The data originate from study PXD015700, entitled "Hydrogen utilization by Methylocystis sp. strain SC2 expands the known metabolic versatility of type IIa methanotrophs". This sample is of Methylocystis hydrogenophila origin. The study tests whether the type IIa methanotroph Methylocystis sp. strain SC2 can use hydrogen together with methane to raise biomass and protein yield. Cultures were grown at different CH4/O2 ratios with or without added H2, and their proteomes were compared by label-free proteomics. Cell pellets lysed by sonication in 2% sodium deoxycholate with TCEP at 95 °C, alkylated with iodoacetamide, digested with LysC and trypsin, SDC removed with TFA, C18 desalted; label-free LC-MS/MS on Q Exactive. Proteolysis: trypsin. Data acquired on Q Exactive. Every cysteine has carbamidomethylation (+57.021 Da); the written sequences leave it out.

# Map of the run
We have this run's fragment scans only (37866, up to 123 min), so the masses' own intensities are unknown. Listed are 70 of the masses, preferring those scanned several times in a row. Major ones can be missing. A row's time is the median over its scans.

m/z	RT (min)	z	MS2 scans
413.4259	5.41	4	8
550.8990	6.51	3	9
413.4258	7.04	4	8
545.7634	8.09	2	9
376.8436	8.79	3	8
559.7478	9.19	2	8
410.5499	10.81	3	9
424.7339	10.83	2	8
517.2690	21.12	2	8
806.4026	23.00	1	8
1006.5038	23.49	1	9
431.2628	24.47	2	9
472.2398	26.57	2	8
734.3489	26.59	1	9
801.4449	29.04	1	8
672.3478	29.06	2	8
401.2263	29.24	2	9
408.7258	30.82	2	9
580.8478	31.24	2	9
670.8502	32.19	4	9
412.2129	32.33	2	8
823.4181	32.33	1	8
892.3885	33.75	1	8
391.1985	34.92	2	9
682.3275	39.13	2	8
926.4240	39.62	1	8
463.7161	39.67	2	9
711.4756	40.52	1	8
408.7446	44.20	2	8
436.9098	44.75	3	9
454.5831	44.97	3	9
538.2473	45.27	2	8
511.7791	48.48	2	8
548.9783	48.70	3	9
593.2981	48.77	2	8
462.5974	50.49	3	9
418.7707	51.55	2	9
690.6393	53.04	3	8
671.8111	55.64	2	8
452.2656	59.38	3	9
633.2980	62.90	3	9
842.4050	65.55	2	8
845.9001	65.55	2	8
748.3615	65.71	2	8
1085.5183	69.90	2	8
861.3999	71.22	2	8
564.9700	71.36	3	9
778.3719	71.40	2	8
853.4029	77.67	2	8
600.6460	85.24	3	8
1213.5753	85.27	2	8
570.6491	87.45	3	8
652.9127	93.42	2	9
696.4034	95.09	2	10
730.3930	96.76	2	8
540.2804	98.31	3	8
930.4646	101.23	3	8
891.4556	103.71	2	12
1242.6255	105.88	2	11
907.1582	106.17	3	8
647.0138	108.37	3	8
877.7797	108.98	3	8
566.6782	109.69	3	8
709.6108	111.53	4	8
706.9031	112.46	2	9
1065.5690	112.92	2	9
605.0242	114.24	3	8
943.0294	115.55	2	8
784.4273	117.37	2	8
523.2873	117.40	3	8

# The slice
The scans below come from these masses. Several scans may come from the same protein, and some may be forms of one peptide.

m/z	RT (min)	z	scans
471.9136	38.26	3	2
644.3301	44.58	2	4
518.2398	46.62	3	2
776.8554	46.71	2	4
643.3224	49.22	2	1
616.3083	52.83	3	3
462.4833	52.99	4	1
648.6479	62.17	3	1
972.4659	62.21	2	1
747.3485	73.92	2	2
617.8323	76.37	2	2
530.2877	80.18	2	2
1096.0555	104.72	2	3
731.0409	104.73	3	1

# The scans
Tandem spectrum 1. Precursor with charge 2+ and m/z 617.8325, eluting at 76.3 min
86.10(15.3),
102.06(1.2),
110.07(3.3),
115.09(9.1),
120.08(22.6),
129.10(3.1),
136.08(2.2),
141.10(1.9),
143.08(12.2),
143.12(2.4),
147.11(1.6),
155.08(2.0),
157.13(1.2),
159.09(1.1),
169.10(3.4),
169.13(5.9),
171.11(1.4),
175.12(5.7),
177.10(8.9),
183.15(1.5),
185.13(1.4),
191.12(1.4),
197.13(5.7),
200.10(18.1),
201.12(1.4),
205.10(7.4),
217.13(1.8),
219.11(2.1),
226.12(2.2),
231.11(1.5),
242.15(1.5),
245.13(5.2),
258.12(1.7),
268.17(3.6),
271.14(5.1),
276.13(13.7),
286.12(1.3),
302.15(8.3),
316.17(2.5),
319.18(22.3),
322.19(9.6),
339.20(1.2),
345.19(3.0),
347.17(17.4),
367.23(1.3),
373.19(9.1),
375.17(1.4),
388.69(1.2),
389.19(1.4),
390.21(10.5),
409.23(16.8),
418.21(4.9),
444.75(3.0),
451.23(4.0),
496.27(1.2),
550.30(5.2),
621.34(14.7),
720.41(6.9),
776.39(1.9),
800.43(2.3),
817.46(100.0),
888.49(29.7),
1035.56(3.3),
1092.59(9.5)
Possible sequences:
  AAGFAPVAVEFR (prob. 0.99)
Source protein: Class I SAM-dependent methyltransferase (F7D13_13460, A0ABX6ENG0, Methylocystis rosea)
Peak labels: y1 at 175.12, y2 at 322.19, y3 at 451.23, y4 at 550.30, y5 at 621.34, y6 at 720.41, y7 at 817.46, y7(2+) at 409.23, y8 at 888.49, y8(2+) at 444.75, y9 at 1035.56, y10 at 1092.59, b2 at 143.08, b3 at 200.10, b4 at 347.17, b5 at 418.21, y7-NH3 at 800.43, a2 at 115.09, a4 at 319.18, a5 at 390.21, internal-AP-CO at 141.10, internal-VA-CO at 143.12, internal-AP at 169.10, internal-PV-CO at 169.13, internal-VA at 171.11, internal-GF-CO at 177.10, internal-FA-CO at 191.12, internal-PV at 197.13, internal-GF at 205.10, internal-FA at 219.11, internal-APV at 268.17, internal-AGF at 276.13, internal-FAP at 316.17, internal-APVA at 339.20, internal-PVAV at 367.23, internal-GFAP at 373.19, internal-PVAVE at 496.27, imm(E) at 102.06, imm(F) at 120.08

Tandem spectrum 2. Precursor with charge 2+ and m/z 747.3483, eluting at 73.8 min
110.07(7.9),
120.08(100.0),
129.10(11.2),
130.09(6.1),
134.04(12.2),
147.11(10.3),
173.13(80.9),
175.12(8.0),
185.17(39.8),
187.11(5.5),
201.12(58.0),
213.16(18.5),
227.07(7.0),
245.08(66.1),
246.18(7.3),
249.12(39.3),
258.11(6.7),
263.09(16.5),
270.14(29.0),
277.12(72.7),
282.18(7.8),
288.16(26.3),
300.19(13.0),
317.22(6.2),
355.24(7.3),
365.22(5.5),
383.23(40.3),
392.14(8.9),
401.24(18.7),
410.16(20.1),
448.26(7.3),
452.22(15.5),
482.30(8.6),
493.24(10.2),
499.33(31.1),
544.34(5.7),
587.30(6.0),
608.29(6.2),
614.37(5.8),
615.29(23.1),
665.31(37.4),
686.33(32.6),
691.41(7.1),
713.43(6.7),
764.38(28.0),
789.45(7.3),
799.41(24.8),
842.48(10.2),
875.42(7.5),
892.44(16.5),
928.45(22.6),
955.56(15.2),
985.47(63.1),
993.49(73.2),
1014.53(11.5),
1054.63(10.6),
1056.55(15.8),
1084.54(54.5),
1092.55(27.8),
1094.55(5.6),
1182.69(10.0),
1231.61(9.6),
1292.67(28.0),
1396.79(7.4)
Possible sequences:
  SVQHYALEGVFED (prob. 0.99)
Source protein: Formaldehyde-activating enzyme (fae, A0A3G8M4W4, Methylocystis rosea)
Peak labels: y1 at 134.04, y2 at 263.09, y3 at 410.16, b2 at 187.11, b4 at 452.22, b5 at 615.29, b6 at 686.33, b7 at 799.41, b8 at 928.45, b9 at 985.47, b9(2+) at 493.24, b10 at 1084.54, b11 at 1231.61, y2-H2O at 245.08, y3-H2O at 392.14, a10 at 1056.55, imm(H) at 110.07, imm(F) at 120.08

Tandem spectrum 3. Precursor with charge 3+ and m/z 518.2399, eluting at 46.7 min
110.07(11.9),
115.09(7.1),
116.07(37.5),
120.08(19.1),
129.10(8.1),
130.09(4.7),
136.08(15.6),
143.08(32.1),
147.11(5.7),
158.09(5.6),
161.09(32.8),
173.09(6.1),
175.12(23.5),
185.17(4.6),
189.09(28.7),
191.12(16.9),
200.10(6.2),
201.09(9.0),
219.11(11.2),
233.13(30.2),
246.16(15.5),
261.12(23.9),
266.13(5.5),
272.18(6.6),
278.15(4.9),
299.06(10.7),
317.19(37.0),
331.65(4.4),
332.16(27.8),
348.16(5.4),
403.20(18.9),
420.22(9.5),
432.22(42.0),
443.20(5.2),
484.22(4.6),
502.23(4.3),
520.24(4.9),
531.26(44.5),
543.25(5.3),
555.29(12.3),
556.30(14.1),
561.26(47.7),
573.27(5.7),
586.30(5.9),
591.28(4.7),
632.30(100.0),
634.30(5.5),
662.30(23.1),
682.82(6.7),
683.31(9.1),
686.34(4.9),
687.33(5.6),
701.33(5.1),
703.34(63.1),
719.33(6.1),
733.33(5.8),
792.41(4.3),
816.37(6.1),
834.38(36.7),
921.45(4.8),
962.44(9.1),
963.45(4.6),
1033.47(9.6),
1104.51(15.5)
Possible sequences:
  STPYAAQMAAEDAAR (prob. 0.99)
Source protein: Small ribosomal subunit protein uS11 (rpsK, A0A9W6LTI4, Methylocystis echinoides)
Peak labels: y1 at 175.12, y2 at 246.16, y3 at 317.19, y4 at 432.22, y5 at 561.26, y6 at 632.30, y7 at 703.34, y8 at 834.38, y9 at 962.44, y10 at 1033.47, y11 at 1104.51, y13(2+) at 682.82, b2 at 189.09, b5 at 520.24, b6 at 591.28, b7 at 719.33, y1-NH3 at 158.09, y5-H2O at 543.25, y8-H2O at 816.37, b5-H2O at 502.23, b6-H2O at 573.27, b7-H2O at 701.33, a2 at 161.09, internal-AA-CO at 115.09, internal-AA at 143.08, internal-AE-CO at 173.09, internal-AQ at 200.10, internal-AE at 201.09, internal-PY-CO at 233.13, internal-PY at 261.12, internal-PYA at 332.16, internal-PYAA at 403.20, internal-PYAAQ at 531.26, internal-PYAAQM at 662.30, imm(Y) at 136.08, y13(2+) isotope at 683.31

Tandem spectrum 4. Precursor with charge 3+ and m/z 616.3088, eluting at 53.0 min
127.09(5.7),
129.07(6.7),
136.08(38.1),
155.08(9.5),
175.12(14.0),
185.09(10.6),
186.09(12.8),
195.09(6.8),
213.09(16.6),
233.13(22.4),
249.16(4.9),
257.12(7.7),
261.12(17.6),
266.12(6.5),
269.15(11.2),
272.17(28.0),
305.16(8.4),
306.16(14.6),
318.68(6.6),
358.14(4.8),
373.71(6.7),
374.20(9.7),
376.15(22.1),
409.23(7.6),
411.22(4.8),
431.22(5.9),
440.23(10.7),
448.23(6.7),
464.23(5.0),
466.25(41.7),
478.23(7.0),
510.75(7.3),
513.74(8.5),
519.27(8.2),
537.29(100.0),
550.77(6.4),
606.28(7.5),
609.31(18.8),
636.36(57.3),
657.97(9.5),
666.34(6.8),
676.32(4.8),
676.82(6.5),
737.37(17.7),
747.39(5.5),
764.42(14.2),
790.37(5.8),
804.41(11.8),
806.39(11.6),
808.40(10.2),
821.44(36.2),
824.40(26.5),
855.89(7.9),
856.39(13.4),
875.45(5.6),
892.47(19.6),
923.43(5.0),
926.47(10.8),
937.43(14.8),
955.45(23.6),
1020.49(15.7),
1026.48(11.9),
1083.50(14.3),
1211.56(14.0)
Possible sequences:
  GPVGHAFASMAGQVAGHPR (prob. 0.99)
Source protein: Formaldehyde-activating enzyme (fae, A0A3G8M4W4, Methylocystis rosea)
Peak labels: y1 at 175.12, y2 at 272.17, y3 at 409.23, y4 at 466.25, y5 at 537.29, y5(2+) at 269.15, y6 at 636.36, y6(2+) at 318.68, y7 at 764.42, y8 at 821.44, y8(2+) at 411.22, y9 at 892.47, b2 at 155.08, b5 at 448.23, b6 at 519.27, b7 at 666.34, b8 at 737.37, b9 at 824.40, b10 at 955.45, b10(2+) at 478.23, b11 at 1026.48, b11(2+) at 513.74, b12 at 1083.50, b13 at 1211.56, b13(2+) at 606.28, y7-NH3 at 747.39, y7-NH3(2+) at 374.20, y8-NH3 at 804.41, y9-NH3 at 875.45, b9-H2O at 806.39, b10-H2O at 937.43, a2 at 127.09, internal-AG at 129.07, internal-GQ at 186.09, internal-GH at 195.09, internal-AGQ at 257.12, internal-GHA at 266.12, internal-PVGHAF at 609.31

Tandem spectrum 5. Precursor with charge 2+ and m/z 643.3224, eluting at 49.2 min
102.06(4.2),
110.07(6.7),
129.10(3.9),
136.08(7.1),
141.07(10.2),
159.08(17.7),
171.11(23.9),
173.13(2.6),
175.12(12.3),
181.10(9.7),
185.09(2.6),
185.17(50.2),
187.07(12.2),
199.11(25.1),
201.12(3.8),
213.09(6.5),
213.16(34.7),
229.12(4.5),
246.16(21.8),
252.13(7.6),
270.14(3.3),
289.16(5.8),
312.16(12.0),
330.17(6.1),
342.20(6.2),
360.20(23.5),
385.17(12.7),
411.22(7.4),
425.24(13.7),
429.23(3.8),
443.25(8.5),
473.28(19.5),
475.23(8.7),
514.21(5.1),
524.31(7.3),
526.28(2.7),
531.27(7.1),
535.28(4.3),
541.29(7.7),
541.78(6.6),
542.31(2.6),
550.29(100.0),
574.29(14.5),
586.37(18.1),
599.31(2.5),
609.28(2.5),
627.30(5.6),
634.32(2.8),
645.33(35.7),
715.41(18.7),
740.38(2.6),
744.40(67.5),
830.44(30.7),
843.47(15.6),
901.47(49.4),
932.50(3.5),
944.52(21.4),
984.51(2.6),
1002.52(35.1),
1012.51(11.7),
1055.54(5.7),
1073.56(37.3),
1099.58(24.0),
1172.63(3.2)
Possible sequences:
  GEPTADELIANR (prob. 0.99)
Source protein: Formaldehyde-activating enzyme (fae, A0A3G8M4W4, Methylocystis rosea)
Peak labels: y1 at 175.12, y2 at 289.16, y3 at 360.20, y4 at 473.28, y5 at 586.37, y6 at 715.41, y7 at 830.44, y8 at 901.47, y9 at 1002.52, y10 at 1099.58, y10(2+) at 550.29, b2 at 187.07, b4 at 385.17, y9-H2O at 984.51, y10-H2O(2+) at 541.29, y10-NH3(2+) at 541.78, a2 at 159.08, precursor-H2O(2+) at 634.32, internal-PT-CO at 171.11, internal-PT-H2O at 181.10, internal-PT at 199.11, internal-PTA-H2O at 252.13, internal-PTA at 270.14, internal-PTADE at 514.21, internal-PTADEL at 627.30, imm(E) at 102.06
Another precursor seems to contribute: IVETVVAVNDAR [z=2] - b2 at 213.16, y2 at 246.16, b3 at 342.20, b4 at 443.25, y4 at 475.23, y5 at 574.29, y6 at 645.33, y7 at 744.40, y8 at 843.47, y9 at 944.52, y10 at 1073.56, y11 at 1172.63

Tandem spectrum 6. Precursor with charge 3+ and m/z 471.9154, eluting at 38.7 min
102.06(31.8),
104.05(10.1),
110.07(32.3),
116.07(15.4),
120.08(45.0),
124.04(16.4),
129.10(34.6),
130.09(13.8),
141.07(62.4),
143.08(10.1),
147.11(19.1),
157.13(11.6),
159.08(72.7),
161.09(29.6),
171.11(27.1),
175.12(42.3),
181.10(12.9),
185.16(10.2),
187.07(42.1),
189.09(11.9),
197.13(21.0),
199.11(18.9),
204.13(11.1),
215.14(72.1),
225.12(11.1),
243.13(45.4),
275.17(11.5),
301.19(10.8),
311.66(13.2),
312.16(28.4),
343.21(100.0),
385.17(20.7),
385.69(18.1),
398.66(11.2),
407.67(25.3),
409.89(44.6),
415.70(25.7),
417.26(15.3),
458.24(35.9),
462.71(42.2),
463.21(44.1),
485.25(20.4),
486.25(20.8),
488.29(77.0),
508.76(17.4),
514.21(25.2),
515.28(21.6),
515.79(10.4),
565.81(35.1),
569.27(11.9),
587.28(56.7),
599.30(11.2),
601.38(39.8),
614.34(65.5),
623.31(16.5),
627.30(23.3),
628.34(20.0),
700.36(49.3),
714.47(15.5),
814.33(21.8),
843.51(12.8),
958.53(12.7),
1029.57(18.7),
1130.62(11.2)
Against scan 5, this peptide measures about 128.09 Da heavier. Shared peaks include scan 5's b2 and b4. Shifted by that mass: that scan's y2 to 417.26 (y3 here), y3 to 488.29 (y4 here), y4 to 601.38 (y5 here), y6 to 843.51 (y7 here), y7 to 958.53 (y8 here).
Possible sequences:
  GEPTADELIANRK (prob. 0.99)
Source protein: Formaldehyde-activating enzyme (fae, A0A3G8M4W4, Methylocystis rosea)
Peak labels: y1 at 147.11, y3 at 417.26, y4 at 488.29, y5 at 601.38, y5(2+) at 301.19, y7 at 843.51, y8 at 958.53, y9 at 1029.57, y10 at 1130.62, y10(2+) at 565.81, y11(2+) at 614.34, y11(3+) at 409.89, b2 at 187.07, b4 at 385.17, y1-H2O at 129.10, y1-NH3 at 130.09, a2 at 159.08, internal-PTADE at 514.21, internal-PTADEL at 627.30, imm(E) at 102.06
Another precursor seems to contribute: ELLEDPAR [z=2] - y1 at 175.12, b2 at 243.13, y3 at 343.21, y4 at 458.24, y5 at 587.28, y6 at 700.36

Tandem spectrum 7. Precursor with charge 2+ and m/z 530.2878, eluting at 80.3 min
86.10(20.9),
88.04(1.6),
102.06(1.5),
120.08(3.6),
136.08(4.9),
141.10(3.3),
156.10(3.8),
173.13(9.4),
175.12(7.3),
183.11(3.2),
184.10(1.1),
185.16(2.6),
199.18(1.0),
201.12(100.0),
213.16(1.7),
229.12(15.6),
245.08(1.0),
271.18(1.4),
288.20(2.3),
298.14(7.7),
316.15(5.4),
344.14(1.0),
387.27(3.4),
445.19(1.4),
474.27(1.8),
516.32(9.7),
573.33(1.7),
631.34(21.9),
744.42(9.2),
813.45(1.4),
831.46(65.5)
Possible sequences: unknown

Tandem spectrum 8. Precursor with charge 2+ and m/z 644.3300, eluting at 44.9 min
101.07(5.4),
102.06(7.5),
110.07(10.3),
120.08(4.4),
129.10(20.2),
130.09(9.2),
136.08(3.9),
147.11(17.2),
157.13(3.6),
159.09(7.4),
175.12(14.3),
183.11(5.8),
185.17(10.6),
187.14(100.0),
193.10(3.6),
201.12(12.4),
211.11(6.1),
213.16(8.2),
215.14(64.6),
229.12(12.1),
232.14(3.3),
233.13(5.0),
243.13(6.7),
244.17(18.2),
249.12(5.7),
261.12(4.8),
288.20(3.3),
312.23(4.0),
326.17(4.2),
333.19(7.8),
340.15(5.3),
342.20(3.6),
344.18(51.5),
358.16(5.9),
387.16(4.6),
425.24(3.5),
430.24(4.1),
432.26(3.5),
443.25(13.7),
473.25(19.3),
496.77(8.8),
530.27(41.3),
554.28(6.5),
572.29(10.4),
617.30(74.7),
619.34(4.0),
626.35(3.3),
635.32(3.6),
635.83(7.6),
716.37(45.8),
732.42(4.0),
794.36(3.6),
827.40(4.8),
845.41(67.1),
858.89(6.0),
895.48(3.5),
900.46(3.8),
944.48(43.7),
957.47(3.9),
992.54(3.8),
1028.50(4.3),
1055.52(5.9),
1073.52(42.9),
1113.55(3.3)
Possible sequences:
  TLEVEVSGPGSGR (prob. 0.99)
Source protein: Small ribosomal subunit protein uS11 (rpsK, A0A9W6LTI4, Methylocystis echinoides)
Peak labels: y1 at 175.12, y2 at 232.14, y5 at 473.25, y6 at 530.27, y7 at 617.30, y8 at 716.37, y9 at 845.41, y10 at 944.48, y11 at 1073.52, b2 at 215.14, b3 at 344.18, b4 at 443.25, b5 at 572.29, b12 at 1113.55, y9-H2O at 827.40, y11-H2O at 1055.52, b3-H2O at 326.17, b4-H2O at 425.24, b5-H2O at 554.28, a2 at 187.14, internal-EV-CO at 201.12, internal-EV-H2O at 211.11, internal-EV at 229.12, internal-LE at 243.13, internal-EVE-H2O at 340.15, internal-LEV at 342.20, internal-EVE at 358.16, imm(E) at 102.06

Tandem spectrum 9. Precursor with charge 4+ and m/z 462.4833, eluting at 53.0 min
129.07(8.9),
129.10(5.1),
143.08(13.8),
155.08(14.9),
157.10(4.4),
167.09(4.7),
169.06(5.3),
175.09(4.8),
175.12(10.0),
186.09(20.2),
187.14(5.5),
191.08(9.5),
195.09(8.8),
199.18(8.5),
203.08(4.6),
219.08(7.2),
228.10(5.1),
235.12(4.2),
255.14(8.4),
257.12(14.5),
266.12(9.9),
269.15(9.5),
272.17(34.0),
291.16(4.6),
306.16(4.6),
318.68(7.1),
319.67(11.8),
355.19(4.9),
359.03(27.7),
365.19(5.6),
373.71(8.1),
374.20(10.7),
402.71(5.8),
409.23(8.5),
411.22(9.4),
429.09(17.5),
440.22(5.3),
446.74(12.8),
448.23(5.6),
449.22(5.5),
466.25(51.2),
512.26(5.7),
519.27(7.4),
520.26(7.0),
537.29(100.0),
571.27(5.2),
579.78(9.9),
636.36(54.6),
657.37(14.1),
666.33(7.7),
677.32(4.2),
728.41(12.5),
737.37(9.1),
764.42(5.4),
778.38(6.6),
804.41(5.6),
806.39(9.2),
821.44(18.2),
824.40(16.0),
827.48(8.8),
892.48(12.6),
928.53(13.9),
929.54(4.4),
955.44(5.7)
The same neutral mass as scan 4, in a different charge state and at about the same time. The peaks in common include scan 4's y5, y5(2+), y6, y6(2+), y7, y8, y8(2+) and y9.
Possible sequences:
  GPVGHAFASMAGQVAGHPR (prob. 0.99)
Source protein: Formaldehyde-activating enzyme (fae, A0A3G8M4W4, Methylocystis rosea)
Peak labels: y1 at 175.12, y2 at 272.17, y3 at 409.23, y4 at 466.25, y5 at 537.29, y5(2+) at 269.15, y6 at 636.36, y6(2+) at 318.68, y7 at 764.42, y8 at 821.44, y8(2+) at 411.22, y9 at 892.48, y9(2+) at 446.74, y10(2+) at 512.26, b2 at 155.08, b5 at 448.23, b6 at 519.27, b7 at 666.33, b8 at 737.37, b9 at 824.40, b10 at 955.44, y2-NH3 at 255.14, y4-NH3 at 449.22, y5-NH3 at 520.26, y7-NH3(2+) at 374.20, y8-NH3 at 804.41, y8-NH3(2+) at 402.71, b9-H2O at 806.39, internal-AG at 129.07, internal-VG-CO at 129.10, internal-VG at 157.10, internal-GH-CO at 167.09, internal-MA-CO at 175.09, internal-GQ at 186.09, internal-SM-CO at 191.08, internal-GH at 195.09, internal-MA at 203.08, internal-SM at 219.08, internal-HP at 235.12, internal-AGQ at 257.12, internal-GHA at 266.12, internal-VGHA at 365.19

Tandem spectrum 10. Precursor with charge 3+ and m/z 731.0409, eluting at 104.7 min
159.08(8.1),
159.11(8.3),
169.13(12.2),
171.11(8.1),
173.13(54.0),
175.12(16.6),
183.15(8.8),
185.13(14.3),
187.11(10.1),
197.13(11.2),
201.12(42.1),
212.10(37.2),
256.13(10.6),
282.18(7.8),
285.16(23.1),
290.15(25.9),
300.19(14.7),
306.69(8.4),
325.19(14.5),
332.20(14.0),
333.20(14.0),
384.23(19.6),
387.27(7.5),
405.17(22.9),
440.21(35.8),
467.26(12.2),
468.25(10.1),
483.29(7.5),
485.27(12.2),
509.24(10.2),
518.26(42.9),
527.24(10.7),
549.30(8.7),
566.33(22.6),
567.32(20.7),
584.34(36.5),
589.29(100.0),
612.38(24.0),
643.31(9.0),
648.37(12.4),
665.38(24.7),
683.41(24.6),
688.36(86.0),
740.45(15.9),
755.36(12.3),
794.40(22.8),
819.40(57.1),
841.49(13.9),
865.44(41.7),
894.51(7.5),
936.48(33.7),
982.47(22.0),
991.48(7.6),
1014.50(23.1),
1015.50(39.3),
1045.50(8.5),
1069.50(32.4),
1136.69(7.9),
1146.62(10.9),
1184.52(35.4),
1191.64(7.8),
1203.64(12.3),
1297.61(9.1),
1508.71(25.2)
Possible sequences:
  SALQENPFTGPLAAEYDVLR (prob. 0.45)
  SALQENPFTGPIAAEYDVLR (prob. 0.45)
I/L variants: identical fragment masses.
Source protein: Class I SAM-dependent methyltransferase (F7D13_13460, A0ABX6ENG0, Methylocystis rosea)
Peak labels, taking the likeliest candidate: y1 at 175.12, y3 at 387.27, y6 at 794.40, y7 at 865.44, y8 at 936.48, y10 at 1146.62, y11 at 1203.64, b2 at 159.08, b6 at 643.31, b10 at 1045.50, y4-NH3 at 485.27

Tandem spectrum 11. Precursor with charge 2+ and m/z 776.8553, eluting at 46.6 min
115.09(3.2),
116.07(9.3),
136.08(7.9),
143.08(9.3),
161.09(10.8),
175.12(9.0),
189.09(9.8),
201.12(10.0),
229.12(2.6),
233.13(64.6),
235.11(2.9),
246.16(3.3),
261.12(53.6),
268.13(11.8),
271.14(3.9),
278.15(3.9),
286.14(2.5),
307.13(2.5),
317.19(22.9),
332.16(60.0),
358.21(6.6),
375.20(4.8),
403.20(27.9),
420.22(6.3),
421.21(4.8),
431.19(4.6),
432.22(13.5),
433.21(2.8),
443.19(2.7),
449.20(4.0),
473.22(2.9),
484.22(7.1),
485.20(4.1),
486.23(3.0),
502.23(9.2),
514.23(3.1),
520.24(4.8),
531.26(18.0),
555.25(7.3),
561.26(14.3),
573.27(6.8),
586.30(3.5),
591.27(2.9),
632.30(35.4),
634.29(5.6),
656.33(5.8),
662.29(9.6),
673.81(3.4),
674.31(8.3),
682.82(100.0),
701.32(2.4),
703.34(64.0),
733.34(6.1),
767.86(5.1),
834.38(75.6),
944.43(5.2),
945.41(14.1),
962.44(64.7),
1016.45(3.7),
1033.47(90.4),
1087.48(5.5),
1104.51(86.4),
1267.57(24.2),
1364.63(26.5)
The same neutral mass as scan 3, in a different charge state and at about the same time. Shared peaks include scan 3's y5, y6, y7, y8, y9, y10, y11 and y13(2+).
Possible sequences:
  STPYAAQMAAEDAAR (prob. 0.99)
Source protein: Small ribosomal subunit protein uS11 (rpsK, A0A9W6LTI4, Methylocystis echinoides)
Peak labels: y1 at 175.12, y2 at 246.16, y3 at 317.19, y4 at 432.22, y5 at 561.26, y6 at 632.30, y7 at 703.34, y8 at 834.38, y9 at 962.44, y10 at 1033.47, y11 at 1104.51, y12 at 1267.57, y12(2+) at 634.29, y13 at 1364.63, y13(2+) at 682.82, y14(2+) at 733.34, b2 at 189.09, b3 at 286.14, b4 at 449.20, b5 at 520.24, b6 at 591.27, y9-H2O at 944.43, y9-NH3 at 945.41, y10-NH3 at 1016.45, y11-NH3 at 1087.48, y13-H2O(2+) at 673.81, y13-NH3(2+) at 674.31, b3-H2O at 268.13, b4-H2O at 431.19, b5-H2O at 502.23, b6-H2O at 573.27, b7-H2O at 701.32, a2 at 161.09, a4 at 421.21, precursor-H2O(2+) at 767.86, internal-AA-CO at 115.09, internal-AA at 143.08, internal-PY-CO at 233.13, internal-YA at 235.11, internal-PY at 261.12, internal-AAQ at 271.14, internal-PYA at 332.16, internal-PYAA at 403.20, internal-PYAAQ at 531.26, imm(Y) at 136.08

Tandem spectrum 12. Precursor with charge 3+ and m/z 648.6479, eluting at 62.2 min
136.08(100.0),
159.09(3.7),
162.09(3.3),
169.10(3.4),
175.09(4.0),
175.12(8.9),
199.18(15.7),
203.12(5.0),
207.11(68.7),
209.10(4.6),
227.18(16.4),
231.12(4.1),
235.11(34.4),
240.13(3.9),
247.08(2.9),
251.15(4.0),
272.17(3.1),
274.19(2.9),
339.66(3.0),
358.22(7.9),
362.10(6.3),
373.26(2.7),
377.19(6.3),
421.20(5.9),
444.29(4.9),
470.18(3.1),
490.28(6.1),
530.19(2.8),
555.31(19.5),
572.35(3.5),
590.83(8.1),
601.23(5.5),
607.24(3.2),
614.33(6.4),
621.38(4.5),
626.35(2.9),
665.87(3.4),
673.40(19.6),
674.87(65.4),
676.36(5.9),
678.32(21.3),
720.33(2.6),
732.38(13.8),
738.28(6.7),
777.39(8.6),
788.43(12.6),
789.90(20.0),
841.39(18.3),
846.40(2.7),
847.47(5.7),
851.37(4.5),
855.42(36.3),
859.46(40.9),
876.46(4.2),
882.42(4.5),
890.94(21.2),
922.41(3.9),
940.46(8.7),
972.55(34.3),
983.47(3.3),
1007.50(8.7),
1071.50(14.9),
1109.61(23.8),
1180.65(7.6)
Possible sequences:
  YAMDDPAAHLADTQAVVR (prob. 0.99)
Source protein: Class I SAM-dependent methyltransferase (F7D13_13460, A0ABX6ENG0, Methylocystis rosea)
Peak labels: y1 at 175.12, y2 at 274.19, y3 at 373.26, y4 at 444.29, y5 at 572.35, y6 at 673.40, y7 at 788.43, y8 at 859.46, y9 at 972.55, y10 at 1109.61, y10(2+) at 555.31, y11 at 1180.65, y11(2+) at 590.83, y12(2+) at 626.35, y13(2+) at 674.87, y14(2+) at 732.38, y15(2+) at 789.90, y16(2+) at 855.42, y17(2+) at 890.94, b2 at 235.11, y13-H2O(2+) at 665.87, y17-NH3(2+) at 882.42, a2 at 207.11, internal-PA at 169.10, internal-AH at 209.10, internal-PAA at 240.13, internal-MD at 247.08, internal-HL at 251.15, internal-MDD at 362.10, internal-PAAH at 377.19, internal-PAAHL at 490.28, imm(Y) at 136.08
Another precursor seems to contribute: LIMVYPM(ox)TTGR [z=2] - b2 at 227.18, b3 at 358.22, y6 at 678.32, y7 at 841.39, y8 at 940.46, y9 at 1071.50

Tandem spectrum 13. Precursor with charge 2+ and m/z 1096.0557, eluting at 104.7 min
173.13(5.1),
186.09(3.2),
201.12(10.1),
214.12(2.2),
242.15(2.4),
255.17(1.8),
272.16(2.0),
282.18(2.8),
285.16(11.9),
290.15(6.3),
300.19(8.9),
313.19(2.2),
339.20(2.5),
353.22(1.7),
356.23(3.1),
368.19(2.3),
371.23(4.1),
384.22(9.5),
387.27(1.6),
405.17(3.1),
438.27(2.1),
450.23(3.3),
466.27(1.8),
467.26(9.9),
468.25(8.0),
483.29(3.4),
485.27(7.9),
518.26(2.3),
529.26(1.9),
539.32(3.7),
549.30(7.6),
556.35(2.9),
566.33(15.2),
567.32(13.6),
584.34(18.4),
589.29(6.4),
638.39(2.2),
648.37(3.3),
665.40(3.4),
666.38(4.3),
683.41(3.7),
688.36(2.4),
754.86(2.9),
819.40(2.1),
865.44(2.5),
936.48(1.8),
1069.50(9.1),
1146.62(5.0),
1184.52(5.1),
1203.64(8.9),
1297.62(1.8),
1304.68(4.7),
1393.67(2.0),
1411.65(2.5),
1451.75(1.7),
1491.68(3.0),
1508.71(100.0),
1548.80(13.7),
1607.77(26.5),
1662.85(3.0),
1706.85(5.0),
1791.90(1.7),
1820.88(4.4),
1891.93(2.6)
Possible sequences:
  SALQENPFTGPLAAEYDVLR (prob. 0.45)
  SALQENPFTGPIAAEYDVLR (prob. 0.45)
I/L variants: identical fragment masses.
Source protein: Class I SAM-dependent methyltransferase (F7D13_13460, A0ABX6ENG0, Methylocystis rosea)
Peak labels, taking the likeliest candidate: y3 at 387.27, y7 at 865.44, y8 at 936.48, y10 at 1146.62, y11 at 1203.64, y12 at 1304.68, y13 at 1451.75, y14 at 1548.80, y15 at 1662.85, y16 at 1791.90, b3 at 272.16, b5 at 529.26, y4-NH3 at 485.27

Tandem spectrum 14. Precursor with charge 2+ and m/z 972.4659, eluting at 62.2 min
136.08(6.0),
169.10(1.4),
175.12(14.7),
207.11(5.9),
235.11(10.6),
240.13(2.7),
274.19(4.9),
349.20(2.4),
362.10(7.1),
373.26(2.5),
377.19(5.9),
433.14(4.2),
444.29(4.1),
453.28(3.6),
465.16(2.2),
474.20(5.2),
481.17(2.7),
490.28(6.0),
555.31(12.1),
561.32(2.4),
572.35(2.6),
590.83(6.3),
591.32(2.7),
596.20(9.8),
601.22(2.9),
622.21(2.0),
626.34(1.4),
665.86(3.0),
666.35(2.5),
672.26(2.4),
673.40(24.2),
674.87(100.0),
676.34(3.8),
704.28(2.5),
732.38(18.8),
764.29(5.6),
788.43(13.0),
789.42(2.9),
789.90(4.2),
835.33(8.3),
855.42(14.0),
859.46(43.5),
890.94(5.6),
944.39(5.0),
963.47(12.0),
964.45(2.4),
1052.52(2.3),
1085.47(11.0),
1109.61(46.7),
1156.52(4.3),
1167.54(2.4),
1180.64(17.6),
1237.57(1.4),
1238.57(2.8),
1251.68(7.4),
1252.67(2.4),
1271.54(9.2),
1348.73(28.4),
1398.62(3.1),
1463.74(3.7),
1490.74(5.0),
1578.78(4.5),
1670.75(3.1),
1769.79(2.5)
The same neutral mass as scan 12, at another charge and at about the same time. Recurring here: scan 12's y11, y11(2+), y12(2+), y13(2+), y14(2+), y15(2+), y16(2+) and y17(2+).
Possible sequences:
  YAMDDPAAHLADTQAVVR (prob. 0.99)
Source protein: Class I SAM-dependent methyltransferase (F7D13_13460, A0ABX6ENG0, Methylocystis rosea)
Peak labels: y1 at 175.12, y2 at 274.19, y3 at 373.26, y4 at 444.29, y5 at 572.35, y6 at 673.40, y7 at 788.43, y8 at 859.46, y10 at 1109.61, y10(2+) at 555.31, y11 at 1180.64, y11(2+) at 590.83, y12 at 1251.68, y12(2+) at 626.34, y13 at 1348.73, y13(2+) at 674.87, y14(2+) at 732.38, y15 at 1578.78, y15(2+) at 789.90, y16(2+) at 855.42, y17(2+) at 890.94, b2 at 235.11, b4 at 481.17, b5 at 596.20, b7 at 764.29, b8 at 835.33, b10 at 1085.47, b11 at 1156.52, b12 at 1271.54, b16 at 1670.75, y13-H2O(2+) at 665.86, y13-NH3(2+) at 666.35, a2 at 207.11, precursor-H2O(2+) at 963.47, internal-PA at 169.10, internal-PAA at 240.13, internal-MDD at 362.10, internal-PAAH at 377.19, internal-AMDD at 433.14, internal-PAAHL at 490.28, internal-PAAHLA at 561.32, imm(Y) at 136.08

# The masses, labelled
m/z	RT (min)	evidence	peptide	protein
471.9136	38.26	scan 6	GEPTADELIANRK	fae
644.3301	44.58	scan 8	TLEVEVSGPGSGR	rpsK
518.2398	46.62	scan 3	STPYAAQMAAEDAAR	rpsK
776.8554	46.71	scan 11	STPYAAQMAAEDAAR	rpsK
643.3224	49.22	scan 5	GEPTADELIANR	fae
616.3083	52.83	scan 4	GPVGHAFASMAGQVAGHPR	fae
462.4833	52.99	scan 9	GPVGHAFASMAGQVAGHPR	fae
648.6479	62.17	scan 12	YAMDDPAAHLADTQAVVR	Class I SAM-dependent methyltransferase (A0ABX6ENG0)
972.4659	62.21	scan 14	YAMDDPAAHLADTQAVVR	Class I SAM-dependent methyltransferase (A0ABX6ENG0)
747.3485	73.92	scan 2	SVQHYALEGVFED	fae
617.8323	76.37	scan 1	AAGFAPVAVEFR	Class I SAM-dependent methyltransferase (A0ABX6ENG0)
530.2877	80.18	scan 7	unlabelled	-
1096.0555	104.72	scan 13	SALQENPFTGPLAAEYDVLR (I or L uncertain)	Class I SAM-dependent methyltransferase (A0ABX6ENG0)
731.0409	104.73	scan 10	SALQENPFTGPLAAEYDVLR (I or L uncertain)	Class I SAM-dependent methyltransferase (A0ABX6ENG0)

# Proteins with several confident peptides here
- Scans 1, 10, 12, 13 and 14: 3 peptides of Class I SAM-dependent methyltransferase (F7D13_13460, A0ABX6ENG0, Methylocystis rosea). These scans cover residues 2-21, 158-175 and 218-229 of its 243 residues.
- Scans 2, 4, 5, 6 and 9: 4 peptides of Formaldehyde-activating enzyme (fae, A0A3G8M4W4, Methylocystis rosea). These scans cover residues 35-53 and 155-180 of its 180 residues.
- Scans 3, 8 and 11: 2 peptides of Small ribosomal subunit protein uS11 (rpsK, A0A9W6LTI4, Methylocystis echinoides). These scans cover residues 58-72 and 81-93 of its 129 residues.